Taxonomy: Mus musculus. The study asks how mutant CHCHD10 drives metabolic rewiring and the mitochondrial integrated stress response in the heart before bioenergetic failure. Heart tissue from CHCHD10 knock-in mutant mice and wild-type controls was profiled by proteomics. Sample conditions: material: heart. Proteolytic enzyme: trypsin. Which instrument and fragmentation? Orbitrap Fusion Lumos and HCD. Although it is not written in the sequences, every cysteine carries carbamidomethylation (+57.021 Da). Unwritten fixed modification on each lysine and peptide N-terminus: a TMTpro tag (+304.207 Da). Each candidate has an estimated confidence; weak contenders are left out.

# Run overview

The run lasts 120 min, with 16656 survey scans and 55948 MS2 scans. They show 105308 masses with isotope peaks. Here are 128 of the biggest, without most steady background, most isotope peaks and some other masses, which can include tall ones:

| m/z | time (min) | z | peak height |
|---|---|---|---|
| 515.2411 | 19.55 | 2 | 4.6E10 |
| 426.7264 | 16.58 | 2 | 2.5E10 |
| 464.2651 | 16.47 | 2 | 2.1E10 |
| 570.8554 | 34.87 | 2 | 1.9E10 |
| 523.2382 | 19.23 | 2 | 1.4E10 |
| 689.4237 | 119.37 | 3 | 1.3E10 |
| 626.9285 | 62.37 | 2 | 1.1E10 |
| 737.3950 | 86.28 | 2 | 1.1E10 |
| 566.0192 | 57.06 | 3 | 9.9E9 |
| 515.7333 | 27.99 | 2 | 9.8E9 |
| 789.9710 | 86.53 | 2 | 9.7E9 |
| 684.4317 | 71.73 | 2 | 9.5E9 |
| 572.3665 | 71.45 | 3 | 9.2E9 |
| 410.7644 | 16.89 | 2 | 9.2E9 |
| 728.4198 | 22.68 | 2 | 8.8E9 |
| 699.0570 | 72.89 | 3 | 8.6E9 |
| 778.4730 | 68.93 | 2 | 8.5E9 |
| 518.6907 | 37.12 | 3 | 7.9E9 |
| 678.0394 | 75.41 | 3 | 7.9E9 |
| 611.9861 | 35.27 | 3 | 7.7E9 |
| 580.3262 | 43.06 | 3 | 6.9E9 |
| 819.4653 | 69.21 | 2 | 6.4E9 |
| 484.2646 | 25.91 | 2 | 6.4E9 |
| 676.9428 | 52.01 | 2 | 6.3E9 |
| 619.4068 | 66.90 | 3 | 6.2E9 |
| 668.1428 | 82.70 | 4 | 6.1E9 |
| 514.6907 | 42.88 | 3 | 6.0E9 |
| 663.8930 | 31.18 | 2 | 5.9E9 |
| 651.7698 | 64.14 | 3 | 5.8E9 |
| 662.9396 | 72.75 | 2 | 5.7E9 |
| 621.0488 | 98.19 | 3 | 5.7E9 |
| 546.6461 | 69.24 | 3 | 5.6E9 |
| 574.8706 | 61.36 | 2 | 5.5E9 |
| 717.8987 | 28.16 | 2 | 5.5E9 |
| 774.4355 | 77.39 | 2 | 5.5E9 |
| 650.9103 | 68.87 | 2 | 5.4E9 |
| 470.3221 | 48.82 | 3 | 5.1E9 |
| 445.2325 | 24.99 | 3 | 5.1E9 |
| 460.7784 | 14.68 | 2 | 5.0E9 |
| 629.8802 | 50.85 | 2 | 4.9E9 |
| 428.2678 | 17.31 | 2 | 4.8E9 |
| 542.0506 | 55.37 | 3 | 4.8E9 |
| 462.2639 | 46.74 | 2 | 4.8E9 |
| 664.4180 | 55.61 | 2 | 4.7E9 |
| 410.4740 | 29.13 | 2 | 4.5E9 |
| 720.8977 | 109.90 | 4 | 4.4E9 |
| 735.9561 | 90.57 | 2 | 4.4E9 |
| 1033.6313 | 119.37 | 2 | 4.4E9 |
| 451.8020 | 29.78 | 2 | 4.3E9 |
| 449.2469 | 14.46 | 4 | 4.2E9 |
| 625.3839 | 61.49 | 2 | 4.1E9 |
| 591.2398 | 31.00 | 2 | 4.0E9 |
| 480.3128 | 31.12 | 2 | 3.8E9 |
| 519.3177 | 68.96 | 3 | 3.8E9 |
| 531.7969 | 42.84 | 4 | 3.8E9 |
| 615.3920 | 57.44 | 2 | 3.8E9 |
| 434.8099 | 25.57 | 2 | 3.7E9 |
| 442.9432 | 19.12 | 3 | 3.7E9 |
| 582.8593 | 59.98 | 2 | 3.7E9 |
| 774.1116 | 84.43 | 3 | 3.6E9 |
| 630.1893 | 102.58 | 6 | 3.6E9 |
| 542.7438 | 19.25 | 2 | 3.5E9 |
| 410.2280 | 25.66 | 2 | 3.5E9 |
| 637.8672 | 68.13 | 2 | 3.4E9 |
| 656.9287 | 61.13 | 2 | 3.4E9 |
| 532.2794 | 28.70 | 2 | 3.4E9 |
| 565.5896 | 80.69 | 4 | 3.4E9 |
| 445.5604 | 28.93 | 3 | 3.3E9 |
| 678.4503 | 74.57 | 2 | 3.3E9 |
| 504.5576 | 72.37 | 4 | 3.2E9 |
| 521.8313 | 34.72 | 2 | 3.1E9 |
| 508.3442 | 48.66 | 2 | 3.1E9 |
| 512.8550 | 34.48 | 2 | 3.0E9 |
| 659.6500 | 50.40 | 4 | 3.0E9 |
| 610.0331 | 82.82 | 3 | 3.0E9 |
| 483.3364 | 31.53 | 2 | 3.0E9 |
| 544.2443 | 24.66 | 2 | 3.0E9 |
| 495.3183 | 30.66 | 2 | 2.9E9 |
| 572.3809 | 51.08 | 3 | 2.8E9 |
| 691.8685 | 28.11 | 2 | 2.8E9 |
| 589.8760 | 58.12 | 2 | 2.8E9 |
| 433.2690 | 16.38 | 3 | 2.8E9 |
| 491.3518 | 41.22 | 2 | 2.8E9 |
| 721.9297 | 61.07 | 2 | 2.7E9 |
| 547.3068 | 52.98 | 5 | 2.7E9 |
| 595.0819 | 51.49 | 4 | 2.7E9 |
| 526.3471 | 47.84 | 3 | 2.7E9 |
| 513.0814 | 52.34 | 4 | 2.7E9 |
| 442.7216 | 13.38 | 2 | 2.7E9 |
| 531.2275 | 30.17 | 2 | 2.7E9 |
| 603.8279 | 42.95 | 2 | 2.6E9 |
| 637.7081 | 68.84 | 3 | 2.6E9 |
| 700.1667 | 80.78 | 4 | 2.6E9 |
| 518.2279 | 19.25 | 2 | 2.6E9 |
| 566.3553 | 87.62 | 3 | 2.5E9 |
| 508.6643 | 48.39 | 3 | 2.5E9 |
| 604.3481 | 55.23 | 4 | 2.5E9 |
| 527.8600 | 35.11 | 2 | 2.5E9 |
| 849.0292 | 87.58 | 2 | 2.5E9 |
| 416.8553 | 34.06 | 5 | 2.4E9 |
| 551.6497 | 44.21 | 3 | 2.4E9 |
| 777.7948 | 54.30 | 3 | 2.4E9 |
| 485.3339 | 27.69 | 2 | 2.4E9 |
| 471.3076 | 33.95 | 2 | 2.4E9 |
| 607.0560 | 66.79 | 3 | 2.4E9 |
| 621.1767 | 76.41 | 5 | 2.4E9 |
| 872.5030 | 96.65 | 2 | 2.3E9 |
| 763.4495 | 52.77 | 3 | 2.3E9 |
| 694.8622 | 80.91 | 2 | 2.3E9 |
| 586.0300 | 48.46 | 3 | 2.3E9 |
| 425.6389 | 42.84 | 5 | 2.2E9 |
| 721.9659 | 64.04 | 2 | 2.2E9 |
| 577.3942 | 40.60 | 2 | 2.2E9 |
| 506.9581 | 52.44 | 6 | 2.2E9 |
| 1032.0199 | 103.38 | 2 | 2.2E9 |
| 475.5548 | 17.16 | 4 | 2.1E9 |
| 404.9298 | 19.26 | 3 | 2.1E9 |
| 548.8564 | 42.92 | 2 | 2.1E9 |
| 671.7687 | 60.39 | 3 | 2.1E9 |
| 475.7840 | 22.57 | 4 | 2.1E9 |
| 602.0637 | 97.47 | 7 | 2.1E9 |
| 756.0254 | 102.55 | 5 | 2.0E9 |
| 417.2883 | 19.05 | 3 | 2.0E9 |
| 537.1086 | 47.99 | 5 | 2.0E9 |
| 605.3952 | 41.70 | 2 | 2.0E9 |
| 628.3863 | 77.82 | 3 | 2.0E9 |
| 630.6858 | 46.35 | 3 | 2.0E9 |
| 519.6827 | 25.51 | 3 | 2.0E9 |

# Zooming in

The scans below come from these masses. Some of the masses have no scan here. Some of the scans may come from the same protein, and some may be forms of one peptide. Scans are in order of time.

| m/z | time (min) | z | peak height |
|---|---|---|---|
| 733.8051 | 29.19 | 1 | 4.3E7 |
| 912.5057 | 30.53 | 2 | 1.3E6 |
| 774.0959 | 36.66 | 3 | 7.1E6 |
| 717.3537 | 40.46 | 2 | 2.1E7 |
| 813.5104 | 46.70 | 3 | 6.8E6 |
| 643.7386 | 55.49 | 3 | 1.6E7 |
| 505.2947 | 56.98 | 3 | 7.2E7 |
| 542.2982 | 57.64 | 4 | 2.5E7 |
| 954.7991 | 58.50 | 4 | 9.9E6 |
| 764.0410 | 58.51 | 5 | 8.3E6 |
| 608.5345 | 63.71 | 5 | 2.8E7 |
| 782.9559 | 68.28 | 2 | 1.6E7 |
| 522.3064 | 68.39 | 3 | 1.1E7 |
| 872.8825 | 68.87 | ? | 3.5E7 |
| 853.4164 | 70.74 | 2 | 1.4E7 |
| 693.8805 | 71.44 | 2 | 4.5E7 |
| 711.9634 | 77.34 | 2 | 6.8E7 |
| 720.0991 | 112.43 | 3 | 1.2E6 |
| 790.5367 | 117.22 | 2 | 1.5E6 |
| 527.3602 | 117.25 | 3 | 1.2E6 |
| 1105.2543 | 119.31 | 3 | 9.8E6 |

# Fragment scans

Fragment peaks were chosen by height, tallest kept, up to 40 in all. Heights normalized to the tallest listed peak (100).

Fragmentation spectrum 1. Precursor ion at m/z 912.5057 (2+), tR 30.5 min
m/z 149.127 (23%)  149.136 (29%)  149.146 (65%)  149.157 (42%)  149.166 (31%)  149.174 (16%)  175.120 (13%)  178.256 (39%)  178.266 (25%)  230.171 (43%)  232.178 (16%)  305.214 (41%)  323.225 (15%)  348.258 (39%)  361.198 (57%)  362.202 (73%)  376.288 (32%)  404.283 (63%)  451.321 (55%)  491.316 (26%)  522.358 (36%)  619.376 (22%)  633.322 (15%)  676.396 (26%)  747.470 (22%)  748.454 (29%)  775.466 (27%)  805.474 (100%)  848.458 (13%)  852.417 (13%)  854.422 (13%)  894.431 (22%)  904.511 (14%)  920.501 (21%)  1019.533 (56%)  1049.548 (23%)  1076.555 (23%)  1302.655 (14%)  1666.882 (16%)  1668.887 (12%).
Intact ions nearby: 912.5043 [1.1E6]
Fragment assignments: 305.214 intact tag | 376.288 a1 | 404.283 b1 | 451.321 y1 | 491.316 b2 | 522.358 y2 | 619.376 b3 | 676.396 b4 | 747.470 a5 | 748.454 y4 | 775.466 b5 | 805.474 y5 | 904.511 b6 | 920.501 y6 | 1019.533 b7 | 1049.548 y7 | 1076.555 b8 | 1302.655 b10
Peptide: VSQGVEDGPEAK [confident]

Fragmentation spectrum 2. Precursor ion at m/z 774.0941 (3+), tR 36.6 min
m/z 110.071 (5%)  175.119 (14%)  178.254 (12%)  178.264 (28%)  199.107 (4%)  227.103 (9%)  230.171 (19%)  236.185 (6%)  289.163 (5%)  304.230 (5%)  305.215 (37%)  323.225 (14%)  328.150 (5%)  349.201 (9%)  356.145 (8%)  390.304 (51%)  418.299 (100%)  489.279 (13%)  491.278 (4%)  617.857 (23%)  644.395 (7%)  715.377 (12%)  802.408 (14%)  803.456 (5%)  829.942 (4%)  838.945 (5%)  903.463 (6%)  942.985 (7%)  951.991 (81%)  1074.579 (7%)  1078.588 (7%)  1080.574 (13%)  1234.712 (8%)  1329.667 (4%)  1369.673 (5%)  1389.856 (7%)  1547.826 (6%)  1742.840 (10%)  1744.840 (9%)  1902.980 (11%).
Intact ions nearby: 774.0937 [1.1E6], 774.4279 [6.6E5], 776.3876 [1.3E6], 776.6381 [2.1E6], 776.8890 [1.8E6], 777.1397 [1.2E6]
Fragment assignments: 175.119 y1 | 199.107 internal PT | 227.103 internal PE | 289.163 y2 | 305.215 intact tag | 328.150 internal EPT | 356.145 internal PEE | 390.304 a1 | 418.299 b1 | 489.279 y4 | 617.857 y8^2 | 644.395 b3 | 715.377 y6 | 802.408 y7 | 803.456 b9^2 | 829.942 y12-H2O^2 | 838.945 y12^2 | 903.463 y13^2 | 942.985 y14-H2O^2 | 951.991 y14^2 | 1234.712 y8 | 1547.826 y11 | 1902.980 y14
Peptide: IPEEPTDKSPETVNR [confident]

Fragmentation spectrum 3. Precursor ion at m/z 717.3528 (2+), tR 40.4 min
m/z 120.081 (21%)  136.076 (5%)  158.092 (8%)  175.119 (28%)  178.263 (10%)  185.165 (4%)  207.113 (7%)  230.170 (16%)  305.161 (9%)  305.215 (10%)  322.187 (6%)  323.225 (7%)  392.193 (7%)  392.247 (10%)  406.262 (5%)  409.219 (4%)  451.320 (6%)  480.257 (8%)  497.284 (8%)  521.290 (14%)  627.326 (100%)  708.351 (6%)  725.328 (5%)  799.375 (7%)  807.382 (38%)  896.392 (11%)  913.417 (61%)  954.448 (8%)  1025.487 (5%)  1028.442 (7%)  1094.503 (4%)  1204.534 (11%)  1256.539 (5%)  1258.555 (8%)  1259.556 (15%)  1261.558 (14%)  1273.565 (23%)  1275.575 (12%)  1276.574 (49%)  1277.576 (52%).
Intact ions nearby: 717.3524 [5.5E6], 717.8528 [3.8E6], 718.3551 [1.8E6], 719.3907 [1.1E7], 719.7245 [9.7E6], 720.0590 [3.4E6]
Fragment assignments: 120.081 F immonium | 158.092 y1-NH3 | 175.119 y1 | 305.161 y2-NH3 | 305.215 intact tag | 322.187 y2 | 392.193 y3-NH3 | 406.262 b1 | 409.219 y3 | 480.257 y4 | 521.290 b2 | 627.326 y5 | 708.351 p-H2O^2 | 725.328 y6-NH3 | 799.375 y7 | 807.382 b5 | 896.392 y8-NH3 | 913.417 y8 | 954.448 b6 | 1025.487 b7 | 1028.442 y9 | 1094.503 b8-H2O
Peptide: TDNGDFASFR [confident]

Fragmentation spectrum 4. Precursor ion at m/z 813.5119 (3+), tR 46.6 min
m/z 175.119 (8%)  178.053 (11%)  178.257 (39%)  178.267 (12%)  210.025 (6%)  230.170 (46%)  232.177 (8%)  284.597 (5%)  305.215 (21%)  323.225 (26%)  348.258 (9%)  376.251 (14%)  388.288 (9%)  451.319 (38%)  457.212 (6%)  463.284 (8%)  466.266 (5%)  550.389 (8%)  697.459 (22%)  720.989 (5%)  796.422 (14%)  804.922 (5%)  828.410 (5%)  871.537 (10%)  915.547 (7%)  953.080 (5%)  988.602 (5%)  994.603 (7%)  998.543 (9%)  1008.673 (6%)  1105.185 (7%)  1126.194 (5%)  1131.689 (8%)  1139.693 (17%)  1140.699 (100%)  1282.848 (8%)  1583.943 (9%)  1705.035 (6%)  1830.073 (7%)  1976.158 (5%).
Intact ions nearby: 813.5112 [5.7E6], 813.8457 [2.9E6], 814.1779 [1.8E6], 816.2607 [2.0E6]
Fragment assignments: 305.215 intact tag | 348.258 a1 | 376.251 b1 | 451.319 y1 | 463.284 b2 | 550.389 y2 | 697.459 y3 | 720.989 b5^2 | 871.537 b8^2 | 994.603 b10^2 | 998.543 y6 | 1008.673 b4
Peptide: ASIKKGEDFVK [confident]

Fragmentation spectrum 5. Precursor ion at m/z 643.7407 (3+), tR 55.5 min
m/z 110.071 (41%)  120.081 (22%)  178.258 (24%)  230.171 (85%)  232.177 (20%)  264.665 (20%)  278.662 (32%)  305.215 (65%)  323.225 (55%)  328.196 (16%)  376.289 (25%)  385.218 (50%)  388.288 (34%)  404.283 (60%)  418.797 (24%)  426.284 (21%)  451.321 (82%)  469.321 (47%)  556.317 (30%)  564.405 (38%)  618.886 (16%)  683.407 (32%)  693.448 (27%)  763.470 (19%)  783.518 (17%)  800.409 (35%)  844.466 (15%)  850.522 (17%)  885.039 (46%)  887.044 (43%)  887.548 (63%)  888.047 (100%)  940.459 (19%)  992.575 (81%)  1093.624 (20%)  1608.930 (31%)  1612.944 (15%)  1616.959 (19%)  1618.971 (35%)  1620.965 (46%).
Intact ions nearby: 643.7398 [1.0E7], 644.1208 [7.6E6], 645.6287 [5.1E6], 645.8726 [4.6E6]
Fragment assignments: 305.215 intact tag | 376.289 a1 | 404.283 b1 | 418.797 b2^2 | 451.321 y1 | 469.321 b3^2 | 564.405 y2 | 763.470 y8^2
Peptide: VKTEIDALK [probable]

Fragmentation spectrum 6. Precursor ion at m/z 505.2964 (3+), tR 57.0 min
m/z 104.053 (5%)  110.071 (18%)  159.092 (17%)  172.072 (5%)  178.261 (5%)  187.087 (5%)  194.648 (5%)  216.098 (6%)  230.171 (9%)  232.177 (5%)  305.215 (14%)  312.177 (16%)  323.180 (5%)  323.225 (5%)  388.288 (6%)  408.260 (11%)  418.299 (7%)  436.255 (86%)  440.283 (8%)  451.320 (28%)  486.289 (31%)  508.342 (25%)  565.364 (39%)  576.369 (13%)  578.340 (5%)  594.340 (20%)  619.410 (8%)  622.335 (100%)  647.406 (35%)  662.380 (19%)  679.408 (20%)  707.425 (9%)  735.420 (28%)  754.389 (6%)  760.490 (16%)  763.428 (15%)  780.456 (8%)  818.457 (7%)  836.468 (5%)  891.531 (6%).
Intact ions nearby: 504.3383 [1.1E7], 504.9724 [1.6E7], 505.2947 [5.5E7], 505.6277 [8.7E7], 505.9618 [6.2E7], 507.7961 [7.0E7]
Fragment assignments: none
Peptide: no reliable match
Part of the spectrum fits: MWITNGGK (3+, m/z 505.63): 451.320 y1 | 508.342 y2 | 565.364 y3 | 622.335 b2 | 679.408 y4 | 735.420 b3 | 780.456 y5 | 836.468 b4

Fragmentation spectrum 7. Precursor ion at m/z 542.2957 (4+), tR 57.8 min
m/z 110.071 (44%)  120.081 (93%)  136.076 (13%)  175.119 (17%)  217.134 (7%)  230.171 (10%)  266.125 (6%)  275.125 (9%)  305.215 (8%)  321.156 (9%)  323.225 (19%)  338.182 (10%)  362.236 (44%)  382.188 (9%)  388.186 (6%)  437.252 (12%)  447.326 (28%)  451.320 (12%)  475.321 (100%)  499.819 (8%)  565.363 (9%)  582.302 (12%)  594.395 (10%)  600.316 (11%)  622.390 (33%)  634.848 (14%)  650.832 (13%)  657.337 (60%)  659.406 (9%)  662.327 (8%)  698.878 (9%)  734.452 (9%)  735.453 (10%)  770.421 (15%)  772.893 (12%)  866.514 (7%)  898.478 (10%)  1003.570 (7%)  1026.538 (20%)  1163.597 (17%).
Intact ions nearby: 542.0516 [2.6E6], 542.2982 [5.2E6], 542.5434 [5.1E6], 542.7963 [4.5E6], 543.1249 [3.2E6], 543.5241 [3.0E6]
Fragment assignments: 110.071 H immonium | 120.081 F immonium | 136.076 Y immonium | 175.119 y1 | 266.125 internal HQ | 275.125 internal HH | 305.215 intact tag | 321.156 y2-NH3 | 338.182 y2 | 362.236 b1 | 382.188 internal PFH | 437.252 y3 | 447.326 a2 | 475.321 b2 | 582.302 y9^2 | 594.395 a3 | 600.316 y4 | 622.390 b3 | 634.848 b8^2 | 650.832 y10^2 | 657.337 y5 | 698.878 b9^2 | 770.421 y6 | 772.893 y12^2 | 866.514 b5 | 898.478 y7 | 1003.570 b6 | 1026.538 y8 | 1163.597 y9
Peptide: GLFPFHHQQIGYVYR [confident]

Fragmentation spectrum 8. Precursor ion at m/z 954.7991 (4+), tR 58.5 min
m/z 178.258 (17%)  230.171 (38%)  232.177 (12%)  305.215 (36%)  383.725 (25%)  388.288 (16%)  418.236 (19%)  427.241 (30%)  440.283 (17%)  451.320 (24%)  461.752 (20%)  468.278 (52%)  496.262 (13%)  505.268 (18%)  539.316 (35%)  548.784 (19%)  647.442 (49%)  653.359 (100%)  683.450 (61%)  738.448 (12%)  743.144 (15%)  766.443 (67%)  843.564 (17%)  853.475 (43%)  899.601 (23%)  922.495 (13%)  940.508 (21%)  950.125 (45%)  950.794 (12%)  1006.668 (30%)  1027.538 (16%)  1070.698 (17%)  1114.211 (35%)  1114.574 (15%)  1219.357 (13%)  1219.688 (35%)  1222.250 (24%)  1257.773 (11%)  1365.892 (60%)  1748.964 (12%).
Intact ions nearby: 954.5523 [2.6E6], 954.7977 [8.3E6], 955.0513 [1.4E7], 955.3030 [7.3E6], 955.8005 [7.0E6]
Fragment assignments: 305.215 intact tag | 440.283 a1 | 451.320 y1 | 468.278 b1 | 539.316 b2 | 647.442 y3 | 653.359 b3 | 683.450 y10^2 | 738.448 a4 | 743.144 y15^3 | 766.443 b4 | 843.564 y5 | 853.475 b5 | 899.601 y11^2 | 922.495 b6-H2O | 940.508 b6 | 950.125 y12^2 | 1006.668 y13^2 | 1027.538 b7 | 1070.698 y14^2 | 1114.211 y15^2 | 1114.574 b8 | 1222.250 y17^2 | 1257.773 y18^2 | 1365.892 y10
Peptide: YANLSSSSSTASESQLTKPGVIRPVPVK [confident]

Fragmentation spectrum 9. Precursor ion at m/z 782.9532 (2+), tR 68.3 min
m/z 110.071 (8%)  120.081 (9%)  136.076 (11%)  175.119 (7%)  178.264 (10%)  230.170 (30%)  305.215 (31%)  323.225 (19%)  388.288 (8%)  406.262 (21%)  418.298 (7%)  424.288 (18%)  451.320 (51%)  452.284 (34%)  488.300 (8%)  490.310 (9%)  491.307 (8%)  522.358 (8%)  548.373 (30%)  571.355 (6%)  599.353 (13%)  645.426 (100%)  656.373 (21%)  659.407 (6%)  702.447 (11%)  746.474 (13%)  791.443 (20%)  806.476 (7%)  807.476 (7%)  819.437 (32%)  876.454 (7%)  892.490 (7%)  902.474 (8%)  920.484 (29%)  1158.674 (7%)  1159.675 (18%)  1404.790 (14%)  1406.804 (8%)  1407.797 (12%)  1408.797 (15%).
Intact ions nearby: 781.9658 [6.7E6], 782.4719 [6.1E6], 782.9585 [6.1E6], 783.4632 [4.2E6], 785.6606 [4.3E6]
Fragment assignments: 120.081 F immonium | 136.076 Y immonium | 305.215 intact tag | 424.288 a1 | 451.320 y1 | 452.284 b1 | 548.373 y2 | 571.355 a2 | 599.353 b2 | 645.426 y3 | 656.373 b3 | 746.474 y4 | 791.443 a4 | 819.437 b4 | 892.490 a5 | 902.474 b5-H2O | 920.484 b5
Peptide: FFGYTPPK [confident]

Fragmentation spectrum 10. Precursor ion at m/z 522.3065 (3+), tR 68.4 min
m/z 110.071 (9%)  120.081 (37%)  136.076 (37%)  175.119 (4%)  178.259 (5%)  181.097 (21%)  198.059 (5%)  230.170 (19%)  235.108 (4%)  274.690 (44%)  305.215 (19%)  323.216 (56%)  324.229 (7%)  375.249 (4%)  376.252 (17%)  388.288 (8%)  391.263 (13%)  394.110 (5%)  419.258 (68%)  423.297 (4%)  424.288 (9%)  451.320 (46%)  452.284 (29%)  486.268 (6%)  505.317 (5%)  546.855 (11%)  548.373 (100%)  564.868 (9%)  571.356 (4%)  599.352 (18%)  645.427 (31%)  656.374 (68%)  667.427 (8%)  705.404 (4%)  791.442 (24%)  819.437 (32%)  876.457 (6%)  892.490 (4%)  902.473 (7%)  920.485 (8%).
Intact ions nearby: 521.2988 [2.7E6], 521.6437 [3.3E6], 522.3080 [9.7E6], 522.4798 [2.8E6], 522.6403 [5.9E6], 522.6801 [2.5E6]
The same neutral mass as scan 9, in a different charge state and at about the same time. Recurring here: that scan's b1, b2, b3, b4, b5, y1, y2 and y3.
Fragment assignments: 120.081 F immonium | 136.076 Y immonium | 274.690 y2^2 | 305.215 intact tag | 323.216 y3^2 | 424.288 a1 | 451.320 y1 | 452.284 b1 | 548.373 y2 | 571.356 a2 | 599.352 b2 | 645.427 y3 | 656.374 b3 | 791.442 a4 | 819.437 b4 | 892.490 a5 | 902.473 b5-H2O | 920.485 b5
Peptide: FFGYTPPK [confident]

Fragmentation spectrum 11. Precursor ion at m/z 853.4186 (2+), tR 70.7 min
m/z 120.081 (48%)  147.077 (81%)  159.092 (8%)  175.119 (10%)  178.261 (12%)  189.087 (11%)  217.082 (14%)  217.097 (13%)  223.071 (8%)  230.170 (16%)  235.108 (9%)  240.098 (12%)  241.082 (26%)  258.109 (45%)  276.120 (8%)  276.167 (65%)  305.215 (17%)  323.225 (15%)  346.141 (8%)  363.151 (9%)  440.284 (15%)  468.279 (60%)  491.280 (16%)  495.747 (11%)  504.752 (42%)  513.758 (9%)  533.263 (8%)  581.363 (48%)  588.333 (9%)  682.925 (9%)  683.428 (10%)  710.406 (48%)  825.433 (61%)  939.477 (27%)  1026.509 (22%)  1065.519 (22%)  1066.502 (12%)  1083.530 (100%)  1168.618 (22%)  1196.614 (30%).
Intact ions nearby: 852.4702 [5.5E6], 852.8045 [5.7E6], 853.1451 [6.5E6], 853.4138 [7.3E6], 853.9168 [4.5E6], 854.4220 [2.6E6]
Fragment assignments: 120.081 F immonium | 147.077 y1 | 189.087 internal SE-CO | 217.082 internal SE | 217.097 internal FS-H2O | 235.108 internal FS | 258.109 y2-H2O | 276.120 y2 | 305.215 intact tag | 363.151 y3 | 440.284 a1 | 468.279 b1 | 581.363 b2 | 710.406 b3 | 825.433 b4 | 939.477 b5 | 1026.509 b6 | 1065.519 b7-H2O | 1066.502 b7-NH3 | 1083.530 b7 | 1168.618 a8 | 1196.614 b8
Peptide: YLEDNSGLFSEQ [confident]

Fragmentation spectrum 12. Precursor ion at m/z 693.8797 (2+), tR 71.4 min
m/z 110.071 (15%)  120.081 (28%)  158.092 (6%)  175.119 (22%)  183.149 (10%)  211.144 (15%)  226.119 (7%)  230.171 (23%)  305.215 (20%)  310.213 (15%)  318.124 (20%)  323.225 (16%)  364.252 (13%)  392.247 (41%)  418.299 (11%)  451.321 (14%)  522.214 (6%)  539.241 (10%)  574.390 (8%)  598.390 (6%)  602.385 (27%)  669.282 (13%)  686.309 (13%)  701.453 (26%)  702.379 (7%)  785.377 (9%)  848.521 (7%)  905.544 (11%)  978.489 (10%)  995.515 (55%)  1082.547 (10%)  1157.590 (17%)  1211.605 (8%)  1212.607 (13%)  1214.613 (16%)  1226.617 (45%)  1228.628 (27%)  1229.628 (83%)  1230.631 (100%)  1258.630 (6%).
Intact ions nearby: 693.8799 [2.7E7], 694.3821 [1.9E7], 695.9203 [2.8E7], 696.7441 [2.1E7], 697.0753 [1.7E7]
Fragment assignments: 120.081 F immonium | 158.092 y1-NH3 | 175.119 y1 | 183.149 internal PL-CO | 211.144 internal PL | 305.215 intact tag | 310.213 internal PLV | 318.124 y2-NH3 | 364.252 a1 | 392.247 b1 | 522.214 y4-NH3 | 539.241 y4 | 574.390 a3 | 602.385 b3 | 669.282 y5-NH3 | 686.309 y5 | 701.453 b4 | 785.377 y6 | 848.521 b5 | 905.544 b6 | 978.489 y8-NH3 | 995.515 y8
Peptide: SPLVFGFCR [confident]

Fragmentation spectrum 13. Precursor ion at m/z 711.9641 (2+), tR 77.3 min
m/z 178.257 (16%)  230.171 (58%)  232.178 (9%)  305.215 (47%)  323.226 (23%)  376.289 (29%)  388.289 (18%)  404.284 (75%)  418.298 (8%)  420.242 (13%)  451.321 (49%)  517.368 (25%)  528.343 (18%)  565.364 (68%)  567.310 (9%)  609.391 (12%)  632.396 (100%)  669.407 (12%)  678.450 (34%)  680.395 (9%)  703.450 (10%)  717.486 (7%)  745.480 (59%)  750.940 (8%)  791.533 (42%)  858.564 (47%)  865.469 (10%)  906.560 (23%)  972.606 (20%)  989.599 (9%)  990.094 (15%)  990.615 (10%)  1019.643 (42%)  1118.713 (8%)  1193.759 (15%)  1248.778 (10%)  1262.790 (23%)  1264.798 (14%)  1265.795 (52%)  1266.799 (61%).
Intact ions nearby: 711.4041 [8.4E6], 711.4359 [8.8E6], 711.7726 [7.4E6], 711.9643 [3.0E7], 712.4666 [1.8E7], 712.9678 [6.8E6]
Fragment assignments: 305.215 intact tag | 376.289 a1 | 404.284 b1 | 451.321 y1 | 517.368 b2 | 565.364 y2 | 632.396 b3 | 678.450 y3 | 703.450 p-NH3^2 | 717.486 a4 | 745.480 b4 | 791.533 y4 | 858.564 b5 | 906.560 y5 | 972.606 b6 | 1019.643 y6
Peptide: VLDLINK [confident]

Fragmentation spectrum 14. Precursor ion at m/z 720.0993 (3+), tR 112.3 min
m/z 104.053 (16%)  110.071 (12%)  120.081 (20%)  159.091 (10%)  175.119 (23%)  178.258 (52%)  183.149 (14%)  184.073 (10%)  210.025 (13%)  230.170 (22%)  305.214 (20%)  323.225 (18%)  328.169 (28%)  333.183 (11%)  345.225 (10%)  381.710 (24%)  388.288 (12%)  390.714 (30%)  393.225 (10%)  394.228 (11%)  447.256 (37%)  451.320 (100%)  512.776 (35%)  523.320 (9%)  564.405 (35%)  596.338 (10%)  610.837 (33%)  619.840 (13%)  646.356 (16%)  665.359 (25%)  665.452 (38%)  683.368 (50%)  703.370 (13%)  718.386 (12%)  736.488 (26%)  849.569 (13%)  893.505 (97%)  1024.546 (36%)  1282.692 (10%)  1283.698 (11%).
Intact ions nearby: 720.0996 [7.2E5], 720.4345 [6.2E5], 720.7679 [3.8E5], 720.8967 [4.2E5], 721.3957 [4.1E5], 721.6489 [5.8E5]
Fragment assignments: 104.053 M immonium | 305.214 intact tag | 451.320 y1 | 564.405 y2 | 596.338 b3 | 665.359 b4-H2O | 665.452 y3 | 683.368 b4 | 736.488 y4 | 849.569 y5 | 893.505 b6 | 1024.546 b7
Peptide: AGYSPIMLTALATLK [confident]

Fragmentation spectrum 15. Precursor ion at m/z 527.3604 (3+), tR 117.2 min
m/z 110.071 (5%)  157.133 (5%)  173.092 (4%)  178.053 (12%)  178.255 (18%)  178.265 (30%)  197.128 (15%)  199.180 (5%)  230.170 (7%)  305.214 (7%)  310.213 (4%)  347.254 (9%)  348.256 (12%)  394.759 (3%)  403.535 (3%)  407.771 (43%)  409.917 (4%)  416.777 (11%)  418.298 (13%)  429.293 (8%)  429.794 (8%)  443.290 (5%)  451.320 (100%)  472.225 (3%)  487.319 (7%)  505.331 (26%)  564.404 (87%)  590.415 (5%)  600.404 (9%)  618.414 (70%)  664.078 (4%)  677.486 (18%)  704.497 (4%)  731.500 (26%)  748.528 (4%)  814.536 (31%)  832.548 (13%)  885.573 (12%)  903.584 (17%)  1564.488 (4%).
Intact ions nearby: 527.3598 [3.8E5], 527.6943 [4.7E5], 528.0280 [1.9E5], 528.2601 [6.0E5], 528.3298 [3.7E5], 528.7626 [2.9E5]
Fragment assignments: 173.092 internal TA | 305.214 intact tag | 416.777 y5-NH3^2 | 418.298 b1 | 451.320 y1 | 487.319 b2-H2O | 505.331 b2 | 564.404 y2 | 590.415 a3 | 600.404 b3-H2O | 618.414 b3 | 677.486 y3 | 731.500 b4 | 748.528 y4 | 814.536 b5-H2O | 832.548 b5 | 885.573 b6-H2O | 903.584 b6
Peptide: LSLLTAILK [confident]

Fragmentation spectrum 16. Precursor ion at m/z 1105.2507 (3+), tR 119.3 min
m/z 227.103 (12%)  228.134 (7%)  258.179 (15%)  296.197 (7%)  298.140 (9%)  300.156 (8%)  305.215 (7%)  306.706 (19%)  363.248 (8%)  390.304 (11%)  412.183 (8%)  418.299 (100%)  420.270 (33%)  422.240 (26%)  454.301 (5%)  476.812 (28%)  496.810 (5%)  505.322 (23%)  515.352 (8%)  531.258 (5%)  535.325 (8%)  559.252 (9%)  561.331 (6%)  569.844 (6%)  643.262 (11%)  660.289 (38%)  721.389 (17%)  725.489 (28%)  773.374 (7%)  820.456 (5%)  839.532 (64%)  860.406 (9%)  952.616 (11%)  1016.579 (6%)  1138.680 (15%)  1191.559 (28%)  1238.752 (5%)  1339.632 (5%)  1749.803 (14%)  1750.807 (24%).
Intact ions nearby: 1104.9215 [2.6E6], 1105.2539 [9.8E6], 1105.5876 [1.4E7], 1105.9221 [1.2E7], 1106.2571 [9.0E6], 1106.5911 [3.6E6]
Fragment assignments: 227.103 internal PE | 228.134 internal LN | 298.140 internal PEA | 300.156 internal IGE | 305.215 intact tag | 390.304 a1 | 412.183 internal PEAN | 418.299 b1 | 422.240 internal PPLN | 515.352 b2 | 535.325 internal PPLNI | 559.252 internal PEANF | 643.262 y5-NH3 | 660.289 y5 | 725.489 b4 | 773.374 y6 | 839.532 b5 | 860.406 y7 | 952.616 b6 | 1138.680 b8 | 1191.559 y10 | 1749.803 y15 | 1750.807 y15+i
Peptide: LPPLNIGEVLTLPEANFPSFSLPNCNR [probable]

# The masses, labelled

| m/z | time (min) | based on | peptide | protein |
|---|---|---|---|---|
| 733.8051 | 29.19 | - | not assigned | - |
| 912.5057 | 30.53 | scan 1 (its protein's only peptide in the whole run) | VSQGVEDGPEAK | Sae1 (rests on one peptide) |
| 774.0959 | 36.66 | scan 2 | IPEEPTDKSPETVNR | Mlip |
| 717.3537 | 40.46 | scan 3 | TDNGDFASFR | Hrg |
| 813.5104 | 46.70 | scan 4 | ASIKKGEDFVK | Mdh2 |
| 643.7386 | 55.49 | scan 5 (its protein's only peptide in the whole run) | VKTEIDALK | Melk (rests on one peptide) |
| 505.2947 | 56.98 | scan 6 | not assigned | - |
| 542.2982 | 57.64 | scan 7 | GLFPFHHQQIGYVYR | Hrg |
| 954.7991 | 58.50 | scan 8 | YANLSSSSSTASESQLTKPGVIRPVPVK | Mlip |
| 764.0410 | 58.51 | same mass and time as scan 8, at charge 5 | YANLSSSSSTASESQLTKPGVIRPVPVK | Mlip |
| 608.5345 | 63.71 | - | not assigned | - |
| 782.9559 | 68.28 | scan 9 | FFGYTPPK | Hrg |
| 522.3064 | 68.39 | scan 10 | FFGYTPPK | Hrg |
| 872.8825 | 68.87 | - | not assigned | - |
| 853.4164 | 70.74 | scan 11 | YLEDNSGLFSEQ | Mlip |
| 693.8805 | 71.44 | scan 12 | SPLVFGFCR | Hrg |
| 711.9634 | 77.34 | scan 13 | VLDLINK | Hrg (or a close relative) |
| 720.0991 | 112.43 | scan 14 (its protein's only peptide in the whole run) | AGYSPIMLTALATLK | Kank2 (rests on one peptide) |
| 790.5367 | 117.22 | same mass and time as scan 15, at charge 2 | LSLLTAILK | Mlip |
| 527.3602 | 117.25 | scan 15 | LSLLTAILK | Mlip |
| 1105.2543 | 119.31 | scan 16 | LPPLNIGEVLTLPEANFPSFSLPNCNR | Hrg |

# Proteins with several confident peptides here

- Scans 2, 8, 11 and 15: 4 peptides of Muscular LMNA-interacting protein (Mlip, Q5FW52). These scans cover residues 53-67, 393-401, 822-849 and 869-880 of its 967 residues.
- Scans 3, 7, 9, 10, 12, 13 and 16: 6 peptides of Histidine-rich glycoprotein (Hrg, Q9ESB3). These scans cover residues 34-40, 165-174, 209-217, 446-487 and 518-525 of its 525 residues. 1 of the peptides could also come from a close relative.